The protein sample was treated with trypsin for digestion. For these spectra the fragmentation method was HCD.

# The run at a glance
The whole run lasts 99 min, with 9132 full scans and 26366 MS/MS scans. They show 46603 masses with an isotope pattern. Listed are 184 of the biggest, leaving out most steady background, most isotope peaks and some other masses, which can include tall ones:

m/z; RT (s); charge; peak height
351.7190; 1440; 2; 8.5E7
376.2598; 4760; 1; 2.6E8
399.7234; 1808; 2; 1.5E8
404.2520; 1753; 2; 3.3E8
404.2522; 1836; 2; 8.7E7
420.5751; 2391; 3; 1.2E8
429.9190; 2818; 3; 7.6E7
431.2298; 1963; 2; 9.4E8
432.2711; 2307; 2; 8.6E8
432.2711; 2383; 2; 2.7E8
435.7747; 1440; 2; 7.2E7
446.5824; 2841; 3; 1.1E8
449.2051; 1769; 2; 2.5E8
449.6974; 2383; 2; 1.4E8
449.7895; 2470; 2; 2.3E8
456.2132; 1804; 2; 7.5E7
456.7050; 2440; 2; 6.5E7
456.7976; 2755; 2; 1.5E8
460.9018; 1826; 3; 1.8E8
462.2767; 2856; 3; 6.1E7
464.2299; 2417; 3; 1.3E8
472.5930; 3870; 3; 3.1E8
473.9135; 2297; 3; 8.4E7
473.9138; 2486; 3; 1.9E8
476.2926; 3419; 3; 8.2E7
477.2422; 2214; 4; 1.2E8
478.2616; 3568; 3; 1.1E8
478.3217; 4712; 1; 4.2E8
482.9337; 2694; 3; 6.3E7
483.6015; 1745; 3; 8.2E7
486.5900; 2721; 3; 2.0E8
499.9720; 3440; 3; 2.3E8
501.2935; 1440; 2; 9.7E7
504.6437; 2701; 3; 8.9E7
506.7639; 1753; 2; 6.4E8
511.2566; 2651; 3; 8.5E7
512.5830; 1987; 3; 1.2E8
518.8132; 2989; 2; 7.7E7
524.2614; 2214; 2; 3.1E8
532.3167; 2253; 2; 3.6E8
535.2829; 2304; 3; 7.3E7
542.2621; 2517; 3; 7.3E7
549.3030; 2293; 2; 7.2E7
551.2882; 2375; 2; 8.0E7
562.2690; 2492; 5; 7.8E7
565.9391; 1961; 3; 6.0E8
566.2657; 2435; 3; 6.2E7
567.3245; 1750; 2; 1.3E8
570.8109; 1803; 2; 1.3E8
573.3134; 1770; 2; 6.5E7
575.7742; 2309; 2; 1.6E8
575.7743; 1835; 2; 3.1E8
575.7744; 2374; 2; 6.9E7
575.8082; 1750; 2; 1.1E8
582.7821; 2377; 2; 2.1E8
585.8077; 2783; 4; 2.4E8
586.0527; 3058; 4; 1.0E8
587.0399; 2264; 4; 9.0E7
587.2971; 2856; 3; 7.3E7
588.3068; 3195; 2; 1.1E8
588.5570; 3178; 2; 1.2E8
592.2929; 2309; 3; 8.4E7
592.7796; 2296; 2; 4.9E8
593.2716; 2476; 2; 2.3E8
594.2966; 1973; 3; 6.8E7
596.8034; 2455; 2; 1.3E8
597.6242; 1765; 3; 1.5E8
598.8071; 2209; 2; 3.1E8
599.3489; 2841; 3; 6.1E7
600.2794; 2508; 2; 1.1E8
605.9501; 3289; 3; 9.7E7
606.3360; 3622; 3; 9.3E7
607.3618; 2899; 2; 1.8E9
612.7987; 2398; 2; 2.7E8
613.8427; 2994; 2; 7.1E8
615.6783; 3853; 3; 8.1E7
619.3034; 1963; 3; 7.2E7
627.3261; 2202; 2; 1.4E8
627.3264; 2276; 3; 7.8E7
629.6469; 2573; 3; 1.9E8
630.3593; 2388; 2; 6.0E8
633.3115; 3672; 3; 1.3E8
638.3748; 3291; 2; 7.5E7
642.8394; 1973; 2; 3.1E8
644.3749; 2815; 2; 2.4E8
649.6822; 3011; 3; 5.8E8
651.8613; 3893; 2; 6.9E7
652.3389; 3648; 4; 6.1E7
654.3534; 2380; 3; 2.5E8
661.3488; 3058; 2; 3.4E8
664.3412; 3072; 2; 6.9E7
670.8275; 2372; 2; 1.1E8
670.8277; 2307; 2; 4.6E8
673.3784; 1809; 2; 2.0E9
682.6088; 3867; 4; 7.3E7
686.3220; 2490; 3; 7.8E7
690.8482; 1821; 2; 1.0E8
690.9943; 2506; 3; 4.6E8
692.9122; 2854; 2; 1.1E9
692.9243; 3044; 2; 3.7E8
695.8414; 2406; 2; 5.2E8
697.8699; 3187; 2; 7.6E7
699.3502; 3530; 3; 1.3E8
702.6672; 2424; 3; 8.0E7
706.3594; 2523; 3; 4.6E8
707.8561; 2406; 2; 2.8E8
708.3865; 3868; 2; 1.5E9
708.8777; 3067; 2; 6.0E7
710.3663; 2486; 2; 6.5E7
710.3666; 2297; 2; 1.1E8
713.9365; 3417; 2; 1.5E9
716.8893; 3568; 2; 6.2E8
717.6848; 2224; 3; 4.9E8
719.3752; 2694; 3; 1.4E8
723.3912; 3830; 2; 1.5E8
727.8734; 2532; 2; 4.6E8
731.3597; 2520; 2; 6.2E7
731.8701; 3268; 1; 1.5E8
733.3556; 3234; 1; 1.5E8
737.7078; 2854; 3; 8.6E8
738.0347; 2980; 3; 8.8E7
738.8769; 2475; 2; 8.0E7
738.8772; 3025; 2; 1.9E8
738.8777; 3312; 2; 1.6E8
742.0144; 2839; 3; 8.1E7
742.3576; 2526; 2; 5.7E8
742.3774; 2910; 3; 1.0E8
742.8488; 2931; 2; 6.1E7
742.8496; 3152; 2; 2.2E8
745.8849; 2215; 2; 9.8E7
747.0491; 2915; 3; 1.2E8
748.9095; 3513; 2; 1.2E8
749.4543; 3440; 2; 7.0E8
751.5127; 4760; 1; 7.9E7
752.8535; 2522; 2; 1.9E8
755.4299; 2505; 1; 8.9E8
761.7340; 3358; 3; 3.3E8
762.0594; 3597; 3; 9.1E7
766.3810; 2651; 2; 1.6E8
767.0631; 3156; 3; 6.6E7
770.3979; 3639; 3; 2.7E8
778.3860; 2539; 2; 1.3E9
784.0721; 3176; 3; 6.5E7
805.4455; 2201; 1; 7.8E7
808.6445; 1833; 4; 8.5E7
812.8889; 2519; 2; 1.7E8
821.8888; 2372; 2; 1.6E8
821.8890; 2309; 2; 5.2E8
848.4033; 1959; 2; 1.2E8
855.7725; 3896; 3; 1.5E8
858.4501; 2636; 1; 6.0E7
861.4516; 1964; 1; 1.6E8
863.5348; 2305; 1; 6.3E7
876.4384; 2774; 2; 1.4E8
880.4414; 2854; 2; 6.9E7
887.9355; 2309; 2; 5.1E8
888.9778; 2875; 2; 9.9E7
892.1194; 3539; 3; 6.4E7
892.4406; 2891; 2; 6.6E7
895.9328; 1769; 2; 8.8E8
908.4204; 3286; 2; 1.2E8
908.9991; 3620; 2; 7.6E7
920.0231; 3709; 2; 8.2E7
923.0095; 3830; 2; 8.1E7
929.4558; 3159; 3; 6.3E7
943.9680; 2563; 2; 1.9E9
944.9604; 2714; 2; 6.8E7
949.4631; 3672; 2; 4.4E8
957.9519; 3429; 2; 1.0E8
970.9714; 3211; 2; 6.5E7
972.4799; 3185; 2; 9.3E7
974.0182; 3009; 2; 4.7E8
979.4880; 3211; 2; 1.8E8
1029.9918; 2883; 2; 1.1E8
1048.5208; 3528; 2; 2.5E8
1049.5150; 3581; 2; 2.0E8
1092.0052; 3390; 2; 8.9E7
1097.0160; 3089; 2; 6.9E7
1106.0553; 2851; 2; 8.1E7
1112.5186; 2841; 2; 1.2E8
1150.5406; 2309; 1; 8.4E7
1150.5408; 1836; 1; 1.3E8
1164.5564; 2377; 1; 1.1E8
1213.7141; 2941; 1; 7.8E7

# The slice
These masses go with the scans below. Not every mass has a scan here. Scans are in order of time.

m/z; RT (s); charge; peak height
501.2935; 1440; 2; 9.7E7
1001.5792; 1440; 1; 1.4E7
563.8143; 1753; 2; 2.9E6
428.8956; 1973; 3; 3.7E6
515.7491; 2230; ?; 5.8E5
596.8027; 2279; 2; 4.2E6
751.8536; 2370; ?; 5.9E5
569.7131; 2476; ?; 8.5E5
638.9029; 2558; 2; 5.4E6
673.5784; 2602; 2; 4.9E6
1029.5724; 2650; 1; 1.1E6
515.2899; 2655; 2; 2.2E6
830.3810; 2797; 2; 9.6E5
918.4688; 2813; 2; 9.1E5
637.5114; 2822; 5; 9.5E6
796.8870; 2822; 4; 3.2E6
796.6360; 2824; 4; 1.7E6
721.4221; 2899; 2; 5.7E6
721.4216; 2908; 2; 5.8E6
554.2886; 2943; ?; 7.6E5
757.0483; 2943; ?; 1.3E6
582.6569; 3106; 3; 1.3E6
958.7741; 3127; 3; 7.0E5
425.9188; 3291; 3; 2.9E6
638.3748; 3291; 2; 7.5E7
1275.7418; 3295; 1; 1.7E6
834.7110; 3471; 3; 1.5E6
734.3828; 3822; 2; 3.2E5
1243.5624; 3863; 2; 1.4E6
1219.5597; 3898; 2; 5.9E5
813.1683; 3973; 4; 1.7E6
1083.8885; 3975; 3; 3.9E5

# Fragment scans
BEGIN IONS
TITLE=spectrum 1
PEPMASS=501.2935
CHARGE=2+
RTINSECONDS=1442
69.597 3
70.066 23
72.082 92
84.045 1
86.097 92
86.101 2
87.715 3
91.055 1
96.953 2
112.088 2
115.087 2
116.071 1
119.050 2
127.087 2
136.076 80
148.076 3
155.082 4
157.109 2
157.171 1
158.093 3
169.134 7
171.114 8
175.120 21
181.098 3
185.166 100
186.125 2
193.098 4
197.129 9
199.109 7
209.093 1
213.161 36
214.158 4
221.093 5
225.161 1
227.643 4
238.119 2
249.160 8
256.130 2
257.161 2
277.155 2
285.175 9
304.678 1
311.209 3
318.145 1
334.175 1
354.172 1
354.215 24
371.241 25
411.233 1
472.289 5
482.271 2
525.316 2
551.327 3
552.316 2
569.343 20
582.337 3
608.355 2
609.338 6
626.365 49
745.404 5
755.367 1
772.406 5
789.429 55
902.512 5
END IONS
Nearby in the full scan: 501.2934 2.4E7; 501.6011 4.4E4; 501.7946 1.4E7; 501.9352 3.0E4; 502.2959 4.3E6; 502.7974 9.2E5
Labelled peaks: 70.07 (imm P), 72.08 (imm V), 86.10 (imm L/I), 112.09 (imm R-NH3), 127.09 (int. GP-CO), 136.08 (imm Y), 155.08 (int. GP), 157.11 (y1-H2O), 158.09 (y1-NH3), 169.13 (int. PV-CO), 171.11 (int. PT-CO), 175.12 (y1), 181.10 (int. PT-H2O), 185.17 (a2), 193.10 (int. YG-CO), 197.13 (int. PV), 199.11 (int. PT), 213.16 (b2), 221.09 (int. YG), 227.64 (y4-H2O^2), 238.12 (int. GPT-H2O), 249.16 (int. LY-CO), 256.13 (int. GPT), 257.16 (y2-NH3), 277.16 (int. LY), 285.18 (y5^2), 304.68 (y6-H2O^2), 318.15 (int. YGP), 334.18 (int. LYG), 354.22 (y3-NH3), 371.24 (y3), 472.29 (y4), 551.33 (y5-H2O), 552.32 (y5-NH3), 569.34 (y5), 608.36 (y6-H2O), 609.34 (y6-NH3), 626.37 (y6), 772.41 (y7-NH3), 789.43 (y7), 902.51 (y8)
Interpretation: VLYGPTPVR
Estimated probability: 99%

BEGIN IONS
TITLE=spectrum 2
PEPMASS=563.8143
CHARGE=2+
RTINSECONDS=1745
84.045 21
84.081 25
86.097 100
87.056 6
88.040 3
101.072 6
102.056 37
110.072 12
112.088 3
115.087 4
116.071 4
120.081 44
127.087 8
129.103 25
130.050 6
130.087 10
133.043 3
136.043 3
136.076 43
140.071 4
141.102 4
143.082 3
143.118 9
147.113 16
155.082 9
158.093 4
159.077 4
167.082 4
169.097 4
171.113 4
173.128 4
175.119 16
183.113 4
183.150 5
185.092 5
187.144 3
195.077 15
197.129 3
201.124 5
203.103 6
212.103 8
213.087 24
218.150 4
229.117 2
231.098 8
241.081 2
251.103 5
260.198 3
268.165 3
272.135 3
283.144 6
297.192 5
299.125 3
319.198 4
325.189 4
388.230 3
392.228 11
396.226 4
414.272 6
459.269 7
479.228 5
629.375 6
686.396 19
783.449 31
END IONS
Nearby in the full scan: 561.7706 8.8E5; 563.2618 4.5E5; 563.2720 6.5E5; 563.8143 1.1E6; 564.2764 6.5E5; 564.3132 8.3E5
Labelled peaks: 84.05 (imm E-H2O), 86.10 (imm L/I), 87.06 (imm N), 102.06 (a1), 112.09 (imm R-NH3), 127.09 (int. PG-CO), 143.12 (int. GL-CO), 155.08 (int. PG), 158.09 (y1-NH3), 171.11 (int. GL), 175.12 (y1), 203.10 (a2), 212.10 (int. PGG), 213.09 (b2-H2O), 231.10 (b2), 268.17 (int. LPG), 272.14 (y2-NH3), 325.19 (int. LPGG), 388.23 (y3), 392.23 (y8^2), 396.23 (int. PGGLA), 459.27 (y4), 629.38 (y6), 686.40 (y7), 783.45 (y8)
Interpretation: ETLPGGLAVNR
Estimated probability: 99%

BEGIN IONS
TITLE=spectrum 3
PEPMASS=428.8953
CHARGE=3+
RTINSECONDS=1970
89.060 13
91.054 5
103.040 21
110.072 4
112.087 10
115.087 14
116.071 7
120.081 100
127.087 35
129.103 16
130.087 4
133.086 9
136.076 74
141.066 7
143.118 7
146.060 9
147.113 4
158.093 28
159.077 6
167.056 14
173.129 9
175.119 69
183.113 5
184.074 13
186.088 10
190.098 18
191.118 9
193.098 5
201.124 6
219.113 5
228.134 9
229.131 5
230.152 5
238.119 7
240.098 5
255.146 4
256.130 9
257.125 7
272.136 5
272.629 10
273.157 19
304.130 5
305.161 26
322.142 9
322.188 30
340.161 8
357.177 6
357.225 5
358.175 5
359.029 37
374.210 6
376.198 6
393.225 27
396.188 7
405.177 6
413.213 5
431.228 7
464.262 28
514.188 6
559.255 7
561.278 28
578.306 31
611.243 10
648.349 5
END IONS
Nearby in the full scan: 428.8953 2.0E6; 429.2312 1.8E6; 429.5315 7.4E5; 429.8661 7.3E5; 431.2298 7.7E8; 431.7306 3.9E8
Labelled peaks: 112.09 (imm R-NH3), 120.08 (imm F), 136.08 (imm Y), 141.07 (int. TG-H2O), 158.09 (y1-NH3), 159.08 (int. TG), 175.12 (y1), 186.09 (int. NA), 191.12 (int. AF-CO), 219.11 (int. AF), 228.13 (int. IN), 255.15 (b2-H2O), 256.13 (b2-NH3), 257.13 (int. NAA), 273.16 (b2), 304.13 (int. TGY-H2O), 305.16 (y2-NH3), 322.14 (int. TGY), 322.19 (y2), 357.18 (b3-NH3), 376.20 (y3-NH3), 393.23 (y3), 413.21 (b4-H2O), 431.23 (b4), 464.26 (y4), 561.28 (y5-NH3), 578.31 (y5)
Interpretation: TK[Carbamyl]TGYINAAFR
Estimated probability: 60%
Alternative assignments: [Carbamyl]-TKTGYINAAFR (25%)
These differ only in where the modification sits.

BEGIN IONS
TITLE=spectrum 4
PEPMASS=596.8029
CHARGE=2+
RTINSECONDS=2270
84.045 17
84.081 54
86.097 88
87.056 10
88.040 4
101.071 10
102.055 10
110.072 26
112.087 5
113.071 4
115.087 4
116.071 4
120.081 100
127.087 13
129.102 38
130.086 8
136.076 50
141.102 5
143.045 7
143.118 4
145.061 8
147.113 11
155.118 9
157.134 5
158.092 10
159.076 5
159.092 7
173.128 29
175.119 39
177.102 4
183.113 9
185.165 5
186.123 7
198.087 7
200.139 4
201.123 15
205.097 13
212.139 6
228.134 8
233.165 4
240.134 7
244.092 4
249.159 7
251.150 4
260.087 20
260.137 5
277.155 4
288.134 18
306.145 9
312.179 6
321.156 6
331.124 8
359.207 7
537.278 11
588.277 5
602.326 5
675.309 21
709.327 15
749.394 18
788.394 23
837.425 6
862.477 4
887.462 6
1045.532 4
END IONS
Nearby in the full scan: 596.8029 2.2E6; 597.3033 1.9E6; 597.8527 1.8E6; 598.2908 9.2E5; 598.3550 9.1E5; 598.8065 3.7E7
Labelled peaks: 86.10 (imm L/I), 112.09 (imm R-NH3), 120.08 (imm F), 136.08 (imm Y), 158.09 (y1-NH3), 159.08 (int. GT), 173.13 (int. TV-CO), 175.12 (y1), 177.10 (a2), 183.11 (int. TV-H2O), 201.12 (int. TV), 205.10 (b2), 288.13 (b3-H2O), 306.15 (b3), 321.16 (y2-NH3), 588.28 (y4), 675.31 (y5), 788.39 (y6), 887.46 (y7), 1045.53 (y9)
Interpretation: FGTVISSYYR
Estimated probability: 99%

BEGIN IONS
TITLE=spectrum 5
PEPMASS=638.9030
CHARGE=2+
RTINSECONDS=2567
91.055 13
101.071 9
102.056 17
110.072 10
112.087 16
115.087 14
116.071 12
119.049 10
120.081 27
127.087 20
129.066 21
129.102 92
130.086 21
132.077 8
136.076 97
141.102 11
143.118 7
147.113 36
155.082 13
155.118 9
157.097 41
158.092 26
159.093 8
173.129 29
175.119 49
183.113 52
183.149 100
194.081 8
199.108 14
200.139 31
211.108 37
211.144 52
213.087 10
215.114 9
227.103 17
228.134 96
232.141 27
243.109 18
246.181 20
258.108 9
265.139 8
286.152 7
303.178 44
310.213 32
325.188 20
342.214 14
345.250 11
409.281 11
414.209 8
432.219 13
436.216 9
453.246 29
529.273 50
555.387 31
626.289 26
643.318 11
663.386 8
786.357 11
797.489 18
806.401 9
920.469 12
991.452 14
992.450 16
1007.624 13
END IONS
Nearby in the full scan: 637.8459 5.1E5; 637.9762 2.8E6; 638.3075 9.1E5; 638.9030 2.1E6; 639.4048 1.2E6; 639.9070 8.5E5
Labelled peaks: 101.07 (imm Q), 129.10 (a2), 130.09 (y1-NH3), 147.11 (y1), 157.10 (b2), 246.18 (y2), 345.25 (y3), 555.39 (y5), 797.49 (y7), 1007.62 (y9)
Interpretation: GVLPINQPIVVK
Estimated probability: 99%

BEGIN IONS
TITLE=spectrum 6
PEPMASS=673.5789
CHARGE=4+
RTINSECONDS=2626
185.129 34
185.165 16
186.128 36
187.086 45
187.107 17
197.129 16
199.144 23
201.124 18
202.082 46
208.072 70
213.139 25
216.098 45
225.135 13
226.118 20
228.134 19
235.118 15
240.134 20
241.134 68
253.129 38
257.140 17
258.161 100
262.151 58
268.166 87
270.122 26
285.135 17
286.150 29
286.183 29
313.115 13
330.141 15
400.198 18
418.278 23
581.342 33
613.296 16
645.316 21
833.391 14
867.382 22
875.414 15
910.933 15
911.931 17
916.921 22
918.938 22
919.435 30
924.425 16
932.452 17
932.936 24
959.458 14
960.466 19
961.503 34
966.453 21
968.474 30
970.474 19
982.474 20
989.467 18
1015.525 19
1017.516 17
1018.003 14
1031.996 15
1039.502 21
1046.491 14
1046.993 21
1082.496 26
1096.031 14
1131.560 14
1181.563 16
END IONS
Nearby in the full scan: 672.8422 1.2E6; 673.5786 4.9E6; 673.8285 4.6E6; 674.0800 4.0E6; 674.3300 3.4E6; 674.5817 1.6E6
Labelled peaks: -
Interpretation: none found

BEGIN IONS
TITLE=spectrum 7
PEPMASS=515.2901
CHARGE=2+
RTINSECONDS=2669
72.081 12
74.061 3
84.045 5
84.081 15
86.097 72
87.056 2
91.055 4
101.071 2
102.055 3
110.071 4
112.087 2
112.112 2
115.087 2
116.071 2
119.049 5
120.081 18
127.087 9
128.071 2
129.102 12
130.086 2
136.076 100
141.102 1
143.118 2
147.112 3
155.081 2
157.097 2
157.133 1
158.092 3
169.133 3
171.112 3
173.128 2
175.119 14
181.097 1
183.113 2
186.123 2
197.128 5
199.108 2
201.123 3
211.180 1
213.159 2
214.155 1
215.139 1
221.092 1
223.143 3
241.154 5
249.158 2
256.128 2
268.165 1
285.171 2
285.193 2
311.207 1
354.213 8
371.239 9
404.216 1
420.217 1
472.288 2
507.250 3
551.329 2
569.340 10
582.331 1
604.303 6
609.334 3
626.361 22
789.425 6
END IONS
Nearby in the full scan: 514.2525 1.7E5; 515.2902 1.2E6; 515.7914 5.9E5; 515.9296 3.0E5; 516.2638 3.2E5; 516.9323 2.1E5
Against scan 1, this peptide measures about 27.99 Da heavier. The peaks in common include scan 1's y1, y3, y4, y5, y5^2, y6 and y7. Moved by the same mass: scan 1's b2 to 241.15.
Labelled peaks: 72.08 (imm V), 74.06 (imm T), 86.10 (imm L/I), 112.09 (imm R-NH3), 127.09 (int. GP-CO), 128.07 (b1), 136.08 (imm Y), 155.08 (int. GP), 158.09 (y1-NH3), 169.13 (int. PV-CO), 171.11 (int. PT-CO), 175.12 (y1), 181.10 (int. PT-H2O), 197.13 (int. PV), 199.11 (int. PT), 213.16 (a2), 221.09 (int. YG), 223.14 (b2-H2O), 241.15 (b2), 256.13 (int. GPT), 285.17 (y5^2), 354.21 (y3-NH3), 371.24 (y3), 404.22 (b3), 472.29 (y4), 551.33 (y5-H2O), 569.34 (y5), 609.33 (y6-NH3), 626.36 (y6), 789.43 (y7)
Interpretation: [Formyl]-VLYGPTPVR
Estimated probability: 90%

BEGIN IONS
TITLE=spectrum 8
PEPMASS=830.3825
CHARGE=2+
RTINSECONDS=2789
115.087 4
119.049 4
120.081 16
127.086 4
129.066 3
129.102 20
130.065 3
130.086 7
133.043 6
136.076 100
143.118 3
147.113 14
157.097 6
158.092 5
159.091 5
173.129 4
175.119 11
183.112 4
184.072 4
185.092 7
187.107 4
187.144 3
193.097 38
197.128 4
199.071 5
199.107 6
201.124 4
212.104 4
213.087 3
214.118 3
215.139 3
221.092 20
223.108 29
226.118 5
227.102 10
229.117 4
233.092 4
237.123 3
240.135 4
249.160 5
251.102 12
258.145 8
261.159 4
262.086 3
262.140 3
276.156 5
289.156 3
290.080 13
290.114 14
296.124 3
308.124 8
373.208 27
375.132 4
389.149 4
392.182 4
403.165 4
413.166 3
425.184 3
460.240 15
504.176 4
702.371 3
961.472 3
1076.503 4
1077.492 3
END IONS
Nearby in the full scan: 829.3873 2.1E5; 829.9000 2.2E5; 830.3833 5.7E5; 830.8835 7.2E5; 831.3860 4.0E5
Labelled peaks: 129.10 (y1-H2O), 130.09 (y1-NH3), 133.04 (imm C(cam)), 136.08 (imm Y), 147.11 (y1), 157.10 (int. SP-CO), 173.13 (int. IS-CO), 183.11 (int. IS-H2O), 185.09 (int. SP), 193.10 (a2), 199.11 (int. PE-CO), 201.12 (int. IS), 221.09 (b2), 223.11 (int. YS-CO), 227.10 (int. PE), 229.12 (int. LD), 233.09 (int. YS-H2O), 251.10 (int. YS), 258.15 (y2-H2O), 262.09 (int. C[Carbamidomethyl]E-CO), 276.16 (y2), 290.08 (int. C[Carbamidomethyl]E), 290.11 (b3-H2O), 308.12 (b3), 373.21 (y3), 375.13 (int. DVC[Carbamidomethyl]), 389.15 (int. VC[Carbamidomethyl]E), 392.18 (int. YLD), 403.17 (int. C[Carbamidomethyl]EI), 460.24 (y4), 504.18 (int. DVC[Carbamidomethyl]E), 702.37 (y6), 961.47 (y8), 1076.50 (y9)
Interpretation: GYSYLDVC[Carbamidomethyl]EISPEK
Estimated probability: 99%

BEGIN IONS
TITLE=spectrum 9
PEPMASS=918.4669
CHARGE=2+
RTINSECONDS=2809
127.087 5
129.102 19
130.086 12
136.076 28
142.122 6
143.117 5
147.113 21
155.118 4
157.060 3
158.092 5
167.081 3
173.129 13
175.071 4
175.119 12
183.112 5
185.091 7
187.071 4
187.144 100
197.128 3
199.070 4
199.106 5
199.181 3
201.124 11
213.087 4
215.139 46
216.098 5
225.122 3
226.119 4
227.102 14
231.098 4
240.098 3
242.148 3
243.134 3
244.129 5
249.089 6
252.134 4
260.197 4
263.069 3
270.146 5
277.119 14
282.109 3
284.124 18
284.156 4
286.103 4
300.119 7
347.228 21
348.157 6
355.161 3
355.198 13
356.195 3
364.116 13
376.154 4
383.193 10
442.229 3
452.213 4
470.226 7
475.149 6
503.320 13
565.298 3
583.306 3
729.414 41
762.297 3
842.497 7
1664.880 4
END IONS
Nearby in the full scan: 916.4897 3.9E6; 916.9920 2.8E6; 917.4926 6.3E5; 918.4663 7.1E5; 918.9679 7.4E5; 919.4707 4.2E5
Labelled peaks: 129.10 (y1-H2O), 130.09 (y1-NH3), 147.11 (y1), 157.06 (int. SS-H2O), 173.13 (int. LS-CO), 175.07 (int. SS), 183.11 (int. LS-H2O), 187.07 (int. EG), 187.14 (a2), 197.13 (b2-H2O), 199.11 (int. PE-CO), 201.12 (int. LS), 213.09 (int. ET-H2O), 215.14 (b2), 226.12 (int. GVS-H2O), 227.10 (int. PE), 231.10 (int. ET), 244.13 (int. GVS), 249.09 (int. TM[Oxidation]), 260.20 (y2), 263.07 (int. M[Oxidation]D), 284.12 (int. PEG), 347.23 (y3), 364.12 (int. TM[Oxidation]D), 376.15 (int. M[Oxidation]DI), 383.19 (int. PEGV), 470.23 (int. PEGVS), 503.32 (y5), 583.31 (int. PEGVSI), 729.41 (y7), 842.50 (y8)
Interpretation: TILSSETM[Oxidation]DIPEGVSIK
Estimated probability: 90%

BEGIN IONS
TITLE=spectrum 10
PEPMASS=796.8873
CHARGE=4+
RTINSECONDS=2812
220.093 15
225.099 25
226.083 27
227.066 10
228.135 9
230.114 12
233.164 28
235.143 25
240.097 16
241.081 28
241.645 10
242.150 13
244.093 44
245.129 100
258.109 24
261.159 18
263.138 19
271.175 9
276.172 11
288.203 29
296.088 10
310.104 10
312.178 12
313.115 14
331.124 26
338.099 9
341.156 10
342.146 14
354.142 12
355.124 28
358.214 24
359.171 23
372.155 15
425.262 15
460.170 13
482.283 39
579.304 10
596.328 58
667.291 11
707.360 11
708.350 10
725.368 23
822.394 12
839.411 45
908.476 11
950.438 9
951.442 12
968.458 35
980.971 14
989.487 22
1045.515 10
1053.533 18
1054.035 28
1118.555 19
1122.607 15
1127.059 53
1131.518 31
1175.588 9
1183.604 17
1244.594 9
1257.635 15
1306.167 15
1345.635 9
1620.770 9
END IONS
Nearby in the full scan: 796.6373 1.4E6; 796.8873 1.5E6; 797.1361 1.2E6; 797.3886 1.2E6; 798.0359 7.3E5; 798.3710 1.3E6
Labelled peaks: 230.11 (int. QT), 233.16 (int. FI-CO), 240.10 (int. QE-H2O), 241.65 (y4^2), 244.09 (int. DQ), 245.13 (int. PF), 258.11 (int. QE), 261.16 (int. FI), 271.18 (y2-NH3), 276.17 (int. FK), 288.20 (y2), 313.12 (b3-H2O), 331.12 (b3), 358.21 (int. PFI), 359.17 (int. NPF), 425.26 (y3), 460.17 (b4), 482.28 (y4), 579.30 (y5-NH3), 596.33 (y5), 707.36 (y6-H2O), 708.35 (y6-NH3), 725.37 (y6), 822.39 (y7-NH3), 839.41 (y7), 950.44 (y8-H2O), 951.44 (y8-NH3), 968.46 (y8), 980.97 (y16-NH3^2), 989.49 (y16^2), 1053.53 (y17^2), 1054.04 (y17^2 M+1), 1118.56 (y18-NH3^2), 1127.06 (y18^2), 1131.52 (y9), 1183.60 (y19^2), 1244.59 (y10), 1345.64 (y11), 1620.77 (y13)
Interpretation: SDQENPFIFKSNRFQTLYENENGHIR at M+1
Estimated probability: 98%

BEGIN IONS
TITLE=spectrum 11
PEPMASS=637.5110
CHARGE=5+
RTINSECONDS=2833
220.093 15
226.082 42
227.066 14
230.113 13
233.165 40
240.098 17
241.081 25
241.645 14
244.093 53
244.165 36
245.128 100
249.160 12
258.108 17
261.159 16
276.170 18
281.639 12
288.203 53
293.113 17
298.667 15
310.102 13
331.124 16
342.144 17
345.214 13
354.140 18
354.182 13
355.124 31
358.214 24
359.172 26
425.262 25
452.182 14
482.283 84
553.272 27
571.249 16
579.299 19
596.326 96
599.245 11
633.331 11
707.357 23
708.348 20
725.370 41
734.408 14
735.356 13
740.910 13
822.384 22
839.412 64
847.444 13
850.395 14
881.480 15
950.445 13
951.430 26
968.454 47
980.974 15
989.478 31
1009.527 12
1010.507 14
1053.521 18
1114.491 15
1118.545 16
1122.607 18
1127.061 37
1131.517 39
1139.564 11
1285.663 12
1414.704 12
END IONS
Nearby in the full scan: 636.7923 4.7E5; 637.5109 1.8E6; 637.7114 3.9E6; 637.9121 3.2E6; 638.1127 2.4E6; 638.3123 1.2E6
Labelled peaks: 230.11 (int. QT), 233.17 (int. FI-CO), 240.10 (int. QE-H2O), 241.65 (y4^2), 244.09 (int. DQ), 245.13 (int. PF), 258.11 (int. QE), 261.16 (int. FI), 276.17 (int. FK), 288.20 (y2), 293.11 (int. YE), 298.67 (y5^2), 331.12 (b3), 354.18 (y6-H2O^2), 358.21 (int. PFI), 359.17 (int. NPF), 425.26 (y3), 482.28 (y4), 579.30 (y5-NH3), 596.33 (y5), 707.36 (y6-H2O), 708.35 (y6-NH3), 725.37 (y6), 822.38 (y7-NH3), 839.41 (y7), 950.45 (y8-H2O), 951.43 (y8-NH3), 968.45 (y8), 980.97 (y16-NH3^2), 989.48 (y16^2), 1053.52 (y17^2), 1114.49 (y9-NH3), 1118.55 (y18-NH3^2), 1127.06 (y18^2), 1131.52 (y9)
Interpretation: SDQENPFIFKSNRFQTLYENENGHIR
Estimated probability: 90%

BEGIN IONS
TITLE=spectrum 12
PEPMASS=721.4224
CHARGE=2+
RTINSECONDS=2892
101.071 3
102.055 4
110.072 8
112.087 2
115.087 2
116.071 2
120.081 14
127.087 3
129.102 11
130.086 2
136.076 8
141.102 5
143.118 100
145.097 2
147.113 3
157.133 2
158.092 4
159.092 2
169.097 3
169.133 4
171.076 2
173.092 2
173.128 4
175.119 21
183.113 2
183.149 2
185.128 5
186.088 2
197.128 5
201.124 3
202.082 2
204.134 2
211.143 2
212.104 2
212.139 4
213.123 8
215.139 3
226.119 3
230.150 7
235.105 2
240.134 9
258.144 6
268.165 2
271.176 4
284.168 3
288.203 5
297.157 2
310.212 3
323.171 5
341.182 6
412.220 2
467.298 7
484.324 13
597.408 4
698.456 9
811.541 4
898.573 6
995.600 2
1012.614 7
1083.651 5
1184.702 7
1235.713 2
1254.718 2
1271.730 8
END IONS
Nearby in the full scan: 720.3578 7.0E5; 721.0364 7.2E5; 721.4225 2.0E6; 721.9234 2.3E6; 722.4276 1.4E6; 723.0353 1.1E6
Labelled peaks: 112.09 (imm R-NH3), 143.12 (a1), 145.10 (int. TA-CO), 158.09 (y1-NH3), 169.13 (int. PV-CO), 173.09 (int. TA), 173.13 (int. SL-CO), 175.12 (y1), 183.11 (int. SL-H2O), 183.15 (int. LP-CO), 186.09 (int. AN), 197.13 (int. PV), 201.12 (int. SL), 202.08 (int. NS), 211.14 (int. LP), 215.14 (int. LT), 230.15 (a2), 240.13 (b2-H2O), 258.14 (b2), 271.18 (y2-NH3), 288.20 (y2), 310.21 (int. LPV), 341.18 (b3-H2O), 412.22 (b4-H2O), 467.30 (y4-NH3), 484.32 (y4), 597.41 (y5), 698.46 (y6), 811.54 (y7), 898.57 (y8), 1012.61 (y9), 1083.65 (y10), 1184.70 (y11), 1271.73 (y12)
Interpretation: [Carbamidomethyl]-ISTANSLTLPVLR
Estimated probability: 90%

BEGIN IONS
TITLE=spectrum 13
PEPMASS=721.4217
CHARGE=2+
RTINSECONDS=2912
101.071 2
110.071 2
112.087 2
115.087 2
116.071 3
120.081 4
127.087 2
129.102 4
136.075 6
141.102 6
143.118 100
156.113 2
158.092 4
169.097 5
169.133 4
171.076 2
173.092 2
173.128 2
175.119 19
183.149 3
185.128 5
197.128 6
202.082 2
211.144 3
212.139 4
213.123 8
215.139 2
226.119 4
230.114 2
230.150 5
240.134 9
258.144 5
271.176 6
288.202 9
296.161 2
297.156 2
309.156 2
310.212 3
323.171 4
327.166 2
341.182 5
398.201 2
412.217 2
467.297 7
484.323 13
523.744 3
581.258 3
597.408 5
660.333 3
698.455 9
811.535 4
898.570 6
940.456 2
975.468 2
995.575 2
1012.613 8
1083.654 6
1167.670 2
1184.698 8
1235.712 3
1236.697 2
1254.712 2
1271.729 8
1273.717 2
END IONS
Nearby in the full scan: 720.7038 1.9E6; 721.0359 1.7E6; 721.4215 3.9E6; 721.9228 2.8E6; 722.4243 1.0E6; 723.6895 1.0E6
Same precursor as scan 12 and at about the same time. Shared peaks include scan 12's y5, y6, y7, y8, y9, y10, y11 and y12.
Labelled peaks: 112.09 (imm R-NH3), 143.12 (a1), 158.09 (y1-NH3), 169.13 (int. PV-CO), 173.09 (int. TA), 175.12 (y1), 183.15 (int. LP-CO), 197.13 (int. PV), 202.08 (int. NS), 211.14 (int. LP), 215.14 (int. LT), 230.15 (a2), 240.13 (b2-H2O), 258.14 (b2), 271.18 (y2-NH3), 288.20 (y2), 310.21 (int. LPV), 341.18 (b3-H2O), 412.22 (b4-H2O), 467.30 (y4-NH3), 484.32 (y4), 597.41 (y5), 698.46 (y6), 811.54 (y7), 898.57 (y8), 1012.61 (y9), 1083.65 (y10), 1167.67 (y11-NH3), 1184.70 (y11), 1254.71 (y12-NH3), 1271.73 (y12)
Interpretation: [Carbamidomethyl]-ISTANSLTLPVLR
Estimated probability: 85%
Alternative assignments: something else (15%)

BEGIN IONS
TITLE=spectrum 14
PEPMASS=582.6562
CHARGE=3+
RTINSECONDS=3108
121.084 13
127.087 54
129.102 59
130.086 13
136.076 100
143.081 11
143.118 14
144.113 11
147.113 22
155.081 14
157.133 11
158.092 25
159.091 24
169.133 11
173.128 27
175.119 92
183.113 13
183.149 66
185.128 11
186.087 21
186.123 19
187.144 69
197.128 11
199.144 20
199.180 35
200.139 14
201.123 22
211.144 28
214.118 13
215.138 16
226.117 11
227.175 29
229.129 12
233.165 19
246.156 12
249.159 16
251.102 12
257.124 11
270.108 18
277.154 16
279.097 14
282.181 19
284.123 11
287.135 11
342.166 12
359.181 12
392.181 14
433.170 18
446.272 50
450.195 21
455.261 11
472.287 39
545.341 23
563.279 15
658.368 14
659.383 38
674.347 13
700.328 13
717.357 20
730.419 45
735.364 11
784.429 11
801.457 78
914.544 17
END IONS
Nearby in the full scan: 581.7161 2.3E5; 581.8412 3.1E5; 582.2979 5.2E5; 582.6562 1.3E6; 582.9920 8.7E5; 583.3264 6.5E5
Labelled peaks: 136.08 (imm Y), 143.08 (int. AA), 144.11 (a1), 157.13 (int. LA-CO), 158.09 (y1-NH3), 173.13 (int. SL-CO), 175.12 (y1), 183.11 (int. SL-H2O), 183.15 (int. PI-CO), 185.13 (int. LA), 186.09 (int. AN), 186.12 (int. NV-CO), 201.12 (int. SL), 211.14 (int. PI), 214.12 (int. NV), 229.13 (y2-NH3), 246.16 (y2), 249.16 (int. YL-CO), 251.10 (int. DY-CO), 257.12 (int. AAN), 270.11 (b2-NH3), 277.15 (int. YL), 279.10 (int. DY), 282.18 (int. PIA), 287.14 (b2), 359.18 (b6-H2O^2), 392.18 (int. DYL), 433.17 (b3-NH3), 446.27 (y4), 450.20 (b3), 545.34 (y5), 563.28 (b4), 659.38 (y6), 717.36 (b6-H2O), 730.42 (y7), 735.36 (b6), 784.43 (y8-NH3), 801.46 (y8), 914.54 (y9)
Interpretation: K[Carbamyl]DYLATPIAANVSLAR
Estimated probability: 50%
Alternative assignments: [Carbamyl]-KDYLATPIAANVSLAR (35%); something else (15%)
These differ only in where the modification sits.

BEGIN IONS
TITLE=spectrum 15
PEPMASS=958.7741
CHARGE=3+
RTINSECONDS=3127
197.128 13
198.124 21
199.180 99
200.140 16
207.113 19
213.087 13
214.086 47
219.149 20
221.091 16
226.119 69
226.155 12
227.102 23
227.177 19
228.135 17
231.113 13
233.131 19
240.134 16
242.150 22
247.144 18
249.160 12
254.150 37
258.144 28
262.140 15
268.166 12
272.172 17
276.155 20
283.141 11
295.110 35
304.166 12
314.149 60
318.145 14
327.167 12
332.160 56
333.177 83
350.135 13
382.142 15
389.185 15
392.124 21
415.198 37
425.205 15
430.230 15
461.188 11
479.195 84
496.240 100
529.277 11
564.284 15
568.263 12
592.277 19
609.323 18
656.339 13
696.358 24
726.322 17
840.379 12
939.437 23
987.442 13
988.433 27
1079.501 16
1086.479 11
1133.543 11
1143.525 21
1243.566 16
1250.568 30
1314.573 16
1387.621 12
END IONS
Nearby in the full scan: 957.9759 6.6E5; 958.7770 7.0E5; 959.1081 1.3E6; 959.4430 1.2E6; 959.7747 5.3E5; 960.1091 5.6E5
Labelled peaks: 199.18 (a2), 227.18 (b2), 258.14 (y2-H2O), 276.16 (y2), 314.15 (int. PSF-H2O), 332.16 (int. PSF), 333.18 (y3), 350.14 (int. YGE), 382.14 (int. SFM[Oxidation]), 389.19 (int. M[Oxidation]IQ), 479.20 (int. PSFM[Oxidation]), 496.24 (y4), 592.28 (int. PSFM[Oxidation]I), 609.32 (y5), 696.36 (y6), 726.32 (y14^2), 939.44 (y9), 988.43 (b19-NH3^2), 1079.50 (y11-CH4SO), 1086.48 (y10), 1250.57 (y13-CH4SO), 1314.57 (y13), 1387.62 (y14-CH4SO)
Interpretation: IIPSFM[Oxidation]IQGGDFTHGNGM[Oxidation]GGESIYGEK
Estimated probability: 75%
Alternative assignments: IIPSFM[Oxidation]LQGGDFTHGNGM[Oxidation]GGESIYGEK (15%)
The I/L forms fit the peaks equally well.

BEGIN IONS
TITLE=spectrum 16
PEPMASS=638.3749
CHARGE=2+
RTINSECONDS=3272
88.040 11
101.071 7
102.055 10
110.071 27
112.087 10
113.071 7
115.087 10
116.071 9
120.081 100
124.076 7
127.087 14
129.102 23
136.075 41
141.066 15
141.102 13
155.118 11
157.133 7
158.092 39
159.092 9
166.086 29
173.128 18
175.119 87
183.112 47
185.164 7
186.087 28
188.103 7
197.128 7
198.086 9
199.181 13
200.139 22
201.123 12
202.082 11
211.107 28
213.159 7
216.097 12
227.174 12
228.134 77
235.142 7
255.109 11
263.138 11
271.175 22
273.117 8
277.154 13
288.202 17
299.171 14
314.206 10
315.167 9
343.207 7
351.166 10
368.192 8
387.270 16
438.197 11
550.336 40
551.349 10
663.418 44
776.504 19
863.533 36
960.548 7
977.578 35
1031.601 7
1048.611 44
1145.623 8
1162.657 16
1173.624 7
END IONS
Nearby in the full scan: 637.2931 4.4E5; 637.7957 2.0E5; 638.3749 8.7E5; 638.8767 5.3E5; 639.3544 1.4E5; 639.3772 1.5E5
Labelled peaks: 112.09 (imm R-NH3), 136.08 (imm Y), 158.09 (y1-NH3), 173.13 (int. SL-CO), 175.12 (y1), 183.11 (int. SL-H2O), 185.16 (int. VI-CO), 186.09 (int. NA), 199.18 (int. LL-CO), 200.14 (a2), 201.12 (int. SL), 202.08 (int. NS), 211.11 (b2-NH3), 213.16 (int. VI), 227.17 (int. LL), 228.13 (b2), 235.14 (int. YV-CO), 255.11 (int. ANS-H2O), 263.14 (int. YV), 271.18 (a3), 273.12 (int. ANS), 277.15 (int. LY), 288.20 (y2), 299.17 (b3), 314.21 (int. SLL), 315.17 (int. NSL), 387.27 (y3), 550.34 (y4), 663.42 (y5), 776.50 (y6), 863.53 (y7), 960.55 (y8-NH3), 977.58 (y8), 1048.61 (y9), 1145.62 (y10-NH3), 1162.66 (y10)
Interpretation: INANSLLYVIR
Estimated probability: 99%

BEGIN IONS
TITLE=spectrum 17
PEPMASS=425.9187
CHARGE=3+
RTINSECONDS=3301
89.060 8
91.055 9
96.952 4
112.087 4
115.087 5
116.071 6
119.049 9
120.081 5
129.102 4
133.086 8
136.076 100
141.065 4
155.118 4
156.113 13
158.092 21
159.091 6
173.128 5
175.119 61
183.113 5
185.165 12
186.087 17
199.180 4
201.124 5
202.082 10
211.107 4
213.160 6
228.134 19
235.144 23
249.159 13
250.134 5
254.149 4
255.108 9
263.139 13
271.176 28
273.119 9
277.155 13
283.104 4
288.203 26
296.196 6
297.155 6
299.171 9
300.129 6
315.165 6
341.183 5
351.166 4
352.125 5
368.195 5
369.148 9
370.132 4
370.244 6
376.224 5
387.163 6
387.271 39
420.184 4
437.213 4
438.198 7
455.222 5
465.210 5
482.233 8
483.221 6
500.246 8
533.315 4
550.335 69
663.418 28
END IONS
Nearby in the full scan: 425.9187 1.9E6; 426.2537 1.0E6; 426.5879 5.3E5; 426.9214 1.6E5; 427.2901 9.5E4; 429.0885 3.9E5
Same neutral mass as scan 16, at another charge and at about the same time. The peaks in common include scan 16's b2, b3, y1, y2, y3, y4 and y5.
Labelled peaks: 112.09 (imm R-NH3), 136.08 (imm Y), 158.09 (y1-NH3), 173.13 (int. SL-CO), 175.12 (y1), 183.11 (int. SL-H2O), 185.17 (int. VI-CO), 186.09 (int. NA), 201.12 (int. SL), 202.08 (int. NS), 211.11 (b2-NH3), 213.16 (int. VI), 228.13 (b2), 235.14 (int. YV-CO), 249.16 (int. LY-CO), 255.11 (int. ANS-H2O), 263.14 (int. YV), 271.18 (a3), 273.12 (int. ANS), 277.16 (int. LY), 288.20 (y2), 297.16 (int. NSL-H2O), 299.17 (b3), 300.13 (int. NAN), 315.17 (int. NSL), 370.24 (y3-NH3), 376.22 (int. LYV), 387.16 (int. NANS), 387.27 (y3), 482.23 (b5-H2O), 483.22 (b5-NH3), 500.25 (b5), 550.34 (y4), 663.42 (y5)
Interpretation: INANSLLYVIR
Estimated probability: 99%

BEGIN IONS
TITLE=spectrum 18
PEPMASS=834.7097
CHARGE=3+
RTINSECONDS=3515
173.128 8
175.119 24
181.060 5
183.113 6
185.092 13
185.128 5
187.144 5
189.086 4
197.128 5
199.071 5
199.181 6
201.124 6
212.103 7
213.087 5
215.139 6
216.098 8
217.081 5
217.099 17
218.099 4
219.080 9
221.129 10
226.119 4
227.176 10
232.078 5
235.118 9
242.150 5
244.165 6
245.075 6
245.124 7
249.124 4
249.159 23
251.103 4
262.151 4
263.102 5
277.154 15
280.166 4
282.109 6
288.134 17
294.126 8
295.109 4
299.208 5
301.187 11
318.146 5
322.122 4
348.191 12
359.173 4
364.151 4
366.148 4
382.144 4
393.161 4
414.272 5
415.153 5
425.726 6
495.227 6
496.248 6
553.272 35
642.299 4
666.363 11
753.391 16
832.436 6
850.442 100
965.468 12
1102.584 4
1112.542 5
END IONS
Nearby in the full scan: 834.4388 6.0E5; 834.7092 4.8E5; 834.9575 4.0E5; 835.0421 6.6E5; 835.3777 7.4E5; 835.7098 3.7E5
Labelled peaks: 173.13 (int. SI-CO), 175.12 (y1), 183.11 (int. SI-H2O), 185.09 (int. PS), 189.09 (int. ST), 199.07 (int. TD-H2O), 201.12 (int. SI), 213.09 (int. DP), 216.10 (int. TN), 217.08 (int. TD), 219.08 (int. AM[Oxidation]), 221.13 (int. FT-CO), 242.15 (int. IGA), 245.08 (int. DE), 245.12 (y2-NH3), 249.12 (int. FT), 249.16 (a2), 251.10 (int. YS), 262.15 (y2), 263.10 (int. FD), 277.15 (b2), 295.11 (int. M[Oxidation]F), 348.19 (b3), 364.15 (int. TFD), 366.15 (int. AM[Oxidation]F), 382.14 (int. YAM[Oxidation]), 425.73 (y8^2), 495.23 (b4), 496.25 (y4), 553.27 (y5), 642.30 (b5), 666.36 (y6), 753.39 (y7), 832.44 (y8-H2O), 850.44 (y8), 965.47 (y9), 1112.54 (y10)
Interpretation: IYAM[Oxidation]FTNTDESTFDPSIGAYSR
Estimated probability: 99%

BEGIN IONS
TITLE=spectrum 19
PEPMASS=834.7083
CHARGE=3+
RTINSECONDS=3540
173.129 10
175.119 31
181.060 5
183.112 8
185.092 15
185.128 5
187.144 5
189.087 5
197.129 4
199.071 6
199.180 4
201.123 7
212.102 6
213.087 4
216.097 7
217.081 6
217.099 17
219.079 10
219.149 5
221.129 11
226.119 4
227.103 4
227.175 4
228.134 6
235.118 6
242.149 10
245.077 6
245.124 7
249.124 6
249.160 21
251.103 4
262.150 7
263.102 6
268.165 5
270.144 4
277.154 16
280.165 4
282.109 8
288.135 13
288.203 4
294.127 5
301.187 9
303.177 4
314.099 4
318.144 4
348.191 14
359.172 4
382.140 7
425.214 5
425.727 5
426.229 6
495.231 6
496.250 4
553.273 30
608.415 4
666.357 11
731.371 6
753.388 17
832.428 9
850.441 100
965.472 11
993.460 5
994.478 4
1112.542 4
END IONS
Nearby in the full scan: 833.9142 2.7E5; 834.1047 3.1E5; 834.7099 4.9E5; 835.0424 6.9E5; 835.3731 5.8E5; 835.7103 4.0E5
Same precursor as scan 18 and at about the same time. Recurring here: scan 18's y4, y5, y6, y7, y8, y8^2, y9 and y10.
Labelled peaks: 173.13 (int. SI-CO), 175.12 (y1), 183.11 (int. SI-H2O), 185.09 (int. PS), 189.09 (int. ST), 199.07 (int. TD-H2O), 201.12 (int. SI), 213.09 (int. DP), 216.10 (int. TN), 217.08 (int. TD), 219.08 (int. AM[Oxidation]), 221.13 (int. FT-CO), 242.15 (int. IGA), 245.08 (int. DE), 245.12 (y2-NH3), 249.12 (int. FT), 249.16 (a2), 251.10 (int. YS), 262.15 (y2), 263.10 (int. FD), 277.15 (b2), 348.19 (b3), 425.21 (y3), 425.73 (y8^2), 495.23 (b4), 496.25 (y4), 553.27 (y5), 666.36 (y6), 753.39 (y7), 832.43 (y8-H2O), 850.44 (y8), 965.47 (y9), 1112.54 (y10)
Interpretation: IYAM[Oxidation]FTNTDESTFDPSIGAYSR
Estimated probability: 99%

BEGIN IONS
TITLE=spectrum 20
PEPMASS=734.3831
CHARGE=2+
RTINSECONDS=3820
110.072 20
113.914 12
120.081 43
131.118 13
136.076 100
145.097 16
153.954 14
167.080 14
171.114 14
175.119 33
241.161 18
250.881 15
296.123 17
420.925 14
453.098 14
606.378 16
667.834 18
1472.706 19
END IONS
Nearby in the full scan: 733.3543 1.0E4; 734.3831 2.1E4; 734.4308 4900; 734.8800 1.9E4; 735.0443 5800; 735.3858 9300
Labelled peaks: -
Interpretation: no confident match

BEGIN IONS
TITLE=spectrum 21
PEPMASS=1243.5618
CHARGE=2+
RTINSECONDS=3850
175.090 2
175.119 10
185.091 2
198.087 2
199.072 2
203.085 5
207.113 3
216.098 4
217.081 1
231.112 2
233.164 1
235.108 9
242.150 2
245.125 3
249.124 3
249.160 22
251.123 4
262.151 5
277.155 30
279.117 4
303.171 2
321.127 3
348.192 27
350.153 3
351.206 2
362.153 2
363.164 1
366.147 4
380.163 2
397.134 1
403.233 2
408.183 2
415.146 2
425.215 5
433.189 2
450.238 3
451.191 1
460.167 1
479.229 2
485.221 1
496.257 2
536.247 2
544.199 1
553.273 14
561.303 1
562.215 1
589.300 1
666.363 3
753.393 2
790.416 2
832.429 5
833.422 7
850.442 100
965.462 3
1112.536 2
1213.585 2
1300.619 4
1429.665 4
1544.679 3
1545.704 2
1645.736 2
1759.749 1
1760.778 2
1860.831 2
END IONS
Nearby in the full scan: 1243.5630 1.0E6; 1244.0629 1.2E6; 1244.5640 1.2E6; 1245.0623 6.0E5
Relative to scan 19, the neutral mass is about 15.99 Da lighter. Recurring here: that scan's y3, y4, y5, y6, y7, y8, y9 and y10. Moved by the same mass: that scan's b4 to 479.23.
Labelled peaks: 175.09 (int. AM-CO), 175.12 (y1), 185.09 (int. PS), 198.09 (int. TN-H2O), 199.07 (int. TD-H2O), 203.09 (int. AM), 207.11 (int. YA-CO), 216.10 (int. TN), 217.08 (int. TD), 231.11 (int. FT-H2O), 235.11 (int. YA), 242.15 (int. IGA), 245.13 (y2-NH3), 249.12 (int. FT), 249.16 (a2), 251.12 (int. MF-CO), 262.15 (y2), 277.16 (b2), 279.12 (int. MF), 348.19 (b3), 350.15 (int. AMF), 362.15 (int. MFT-H2O), 363.16 (int. FTN), 366.15 (int. YAM), 380.16 (int. MFT), 408.18 (y3-NH3), 425.22 (y3), 460.17 (int. NTDE), 479.23 (b4), 496.26 (y4), 536.25 (y5-NH3), 553.27 (y5), 589.30 (int. PSIGAY), 666.36 (y6), 753.39 (y7), 832.43 (y8-H2O), 833.42 (y8-NH3), 850.44 (y8), 965.46 (y9), 1112.54 (y10), 1213.59 (y11), 1300.62 (y12), 1429.67 (y13), 1544.68 (y14), 1645.74 (y15), 1860.83 (y17)
Interpretation: IYAMFTNTDESTFDPSIGAYSR
Estimated probability: 99%

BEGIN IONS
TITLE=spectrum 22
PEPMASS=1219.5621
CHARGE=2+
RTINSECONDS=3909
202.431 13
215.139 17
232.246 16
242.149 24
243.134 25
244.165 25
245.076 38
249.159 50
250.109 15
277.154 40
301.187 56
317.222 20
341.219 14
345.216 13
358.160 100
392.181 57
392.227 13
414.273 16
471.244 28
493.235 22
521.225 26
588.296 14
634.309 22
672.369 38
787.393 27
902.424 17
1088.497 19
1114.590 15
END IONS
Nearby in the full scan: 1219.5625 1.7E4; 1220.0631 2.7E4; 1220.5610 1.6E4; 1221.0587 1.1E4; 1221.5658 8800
Labelled peaks: 215.14 (int. EL-CO), 243.13 (int. EL), 244.17 (y2), 245.08 (int. DE), 249.16 (a2), 277.15 (b2), 301.19 (y3), 341.22 (int. ILN), 358.16 (int. LDE), 392.18 (b3), 414.27 (y4), 471.24 (int. LDEL), 521.23 (b4), 634.31 (b5), 672.37 (y7), 787.39 (y8), 902.42 (y9), 1088.50 (y10)
Interpretation: YLDELILNDNM[Oxidation]WDDGNSLGPK
Estimated probability: 99%

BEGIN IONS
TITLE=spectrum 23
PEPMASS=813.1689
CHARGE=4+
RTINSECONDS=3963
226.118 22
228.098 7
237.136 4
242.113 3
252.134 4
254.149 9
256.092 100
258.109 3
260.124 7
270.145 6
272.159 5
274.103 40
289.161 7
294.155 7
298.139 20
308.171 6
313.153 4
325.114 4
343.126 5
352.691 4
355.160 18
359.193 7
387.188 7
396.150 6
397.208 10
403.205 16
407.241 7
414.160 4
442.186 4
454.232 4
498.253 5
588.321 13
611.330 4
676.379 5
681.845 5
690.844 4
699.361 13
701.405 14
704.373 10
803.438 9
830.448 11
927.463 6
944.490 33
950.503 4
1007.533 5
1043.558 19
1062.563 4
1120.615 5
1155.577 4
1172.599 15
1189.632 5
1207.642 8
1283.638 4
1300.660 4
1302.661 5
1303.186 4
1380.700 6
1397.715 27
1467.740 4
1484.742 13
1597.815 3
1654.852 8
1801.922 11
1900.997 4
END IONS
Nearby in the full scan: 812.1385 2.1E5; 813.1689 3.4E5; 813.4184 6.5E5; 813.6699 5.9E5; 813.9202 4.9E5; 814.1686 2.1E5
Labelled peaks: 226.12 (int. PQ), 237.14 (int. HV), 242.11 (int. SAT-H2O), 252.13 (int. ATP-H2O), 254.15 (int. SAI-H2O), 256.09 (b3-H2O), 258.11 (int. QE), 260.12 (int. SAT), 270.15 (int. ATP), 272.16 (int. SAI), 274.10 (b3), 289.16 (y2), 294.16 (int. GHV), 298.14 (int. PAE), 308.17 (int. LGH), 313.15 (int. SPQ), 355.16 (int. PQE), 359.19 (a4), 387.19 (b4), 397.21 (int. PAEV), 403.21 (y3), 407.24 (int. VLGH), 454.23 (int. PQEV), 588.32 (y4), 690.84 (y11-NH3^2), 699.36 (y11^2), 701.41 (y5), 830.45 (y6), 927.46 (y7-NH3), 944.49 (y7), 1043.56 (y8), 1172.60 (y9), 1283.64 (y10-NH3), 1300.66 (y10), 1397.72 (y11), 1484.74 (y12), 1597.82 (y13), 1654.85 (y14), 1801.92 (y15), 1901.00 (y16)
Interpretation: DSAISATPAEVLGHVFGLSPQEVNELK[Carbamidomethyl]NNR
Estimated probability: 90%

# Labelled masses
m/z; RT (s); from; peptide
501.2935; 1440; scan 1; VLYGPTPVR
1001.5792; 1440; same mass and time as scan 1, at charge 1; VLYGPTPVR
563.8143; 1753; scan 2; ETLPGGLAVNR
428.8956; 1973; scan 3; TK[Carbamyl]TGYINAAFR (site uncertain)
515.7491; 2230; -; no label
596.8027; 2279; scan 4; FGTVISSYYR
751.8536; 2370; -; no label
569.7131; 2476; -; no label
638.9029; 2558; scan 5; GVLPINQPIVVK
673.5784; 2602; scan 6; no label
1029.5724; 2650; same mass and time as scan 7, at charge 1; [Formyl]-VLYGPTPVR
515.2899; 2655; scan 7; [Formyl]-VLYGPTPVR
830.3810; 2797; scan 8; GYSYLDVC[Carbamidomethyl]EISPEK
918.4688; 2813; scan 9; TILSSETM[Oxidation]DIPEGVSIK
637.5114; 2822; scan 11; SDQENPFIFKSNRFQTLYENENGHIR
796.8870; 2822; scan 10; SDQENPFIFKSNRFQTLYENENGHIR at M+1
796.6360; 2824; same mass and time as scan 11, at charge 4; SDQENPFIFKSNRFQTLYENENGHIR
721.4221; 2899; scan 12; [Carbamidomethyl]-ISTANSLTLPVLR
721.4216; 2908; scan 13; [Carbamidomethyl]-ISTANSLTLPVLR
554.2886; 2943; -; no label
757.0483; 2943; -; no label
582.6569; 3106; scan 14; K[Carbamyl]DYLATPIAANVSLAR (site uncertain)
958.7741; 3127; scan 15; IIPSFM[Oxidation]IQGGDFTHGNGM[Oxidation]GGESIYGEK (I or L uncertain)
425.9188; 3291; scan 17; INANSLLYVIR
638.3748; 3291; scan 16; INANSLLYVIR
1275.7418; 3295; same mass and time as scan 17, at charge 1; INANSLLYVIR
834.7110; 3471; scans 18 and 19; IYAM[Oxidation]FTNTDESTFDPSIGAYSR
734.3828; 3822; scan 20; no label
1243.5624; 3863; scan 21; IYAMFTNTDESTFDPSIGAYSR
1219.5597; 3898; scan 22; YLDELILNDNM[Oxidation]WDDGNSLGPK
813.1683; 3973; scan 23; DSAISATPAEVLGHVFGLSPQEVNELK[Carbamidomethyl]NNR
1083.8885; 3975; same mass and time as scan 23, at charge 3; DSAISATPAEVLGHVFGLSPQEVNELK[Carbamidomethyl]NNR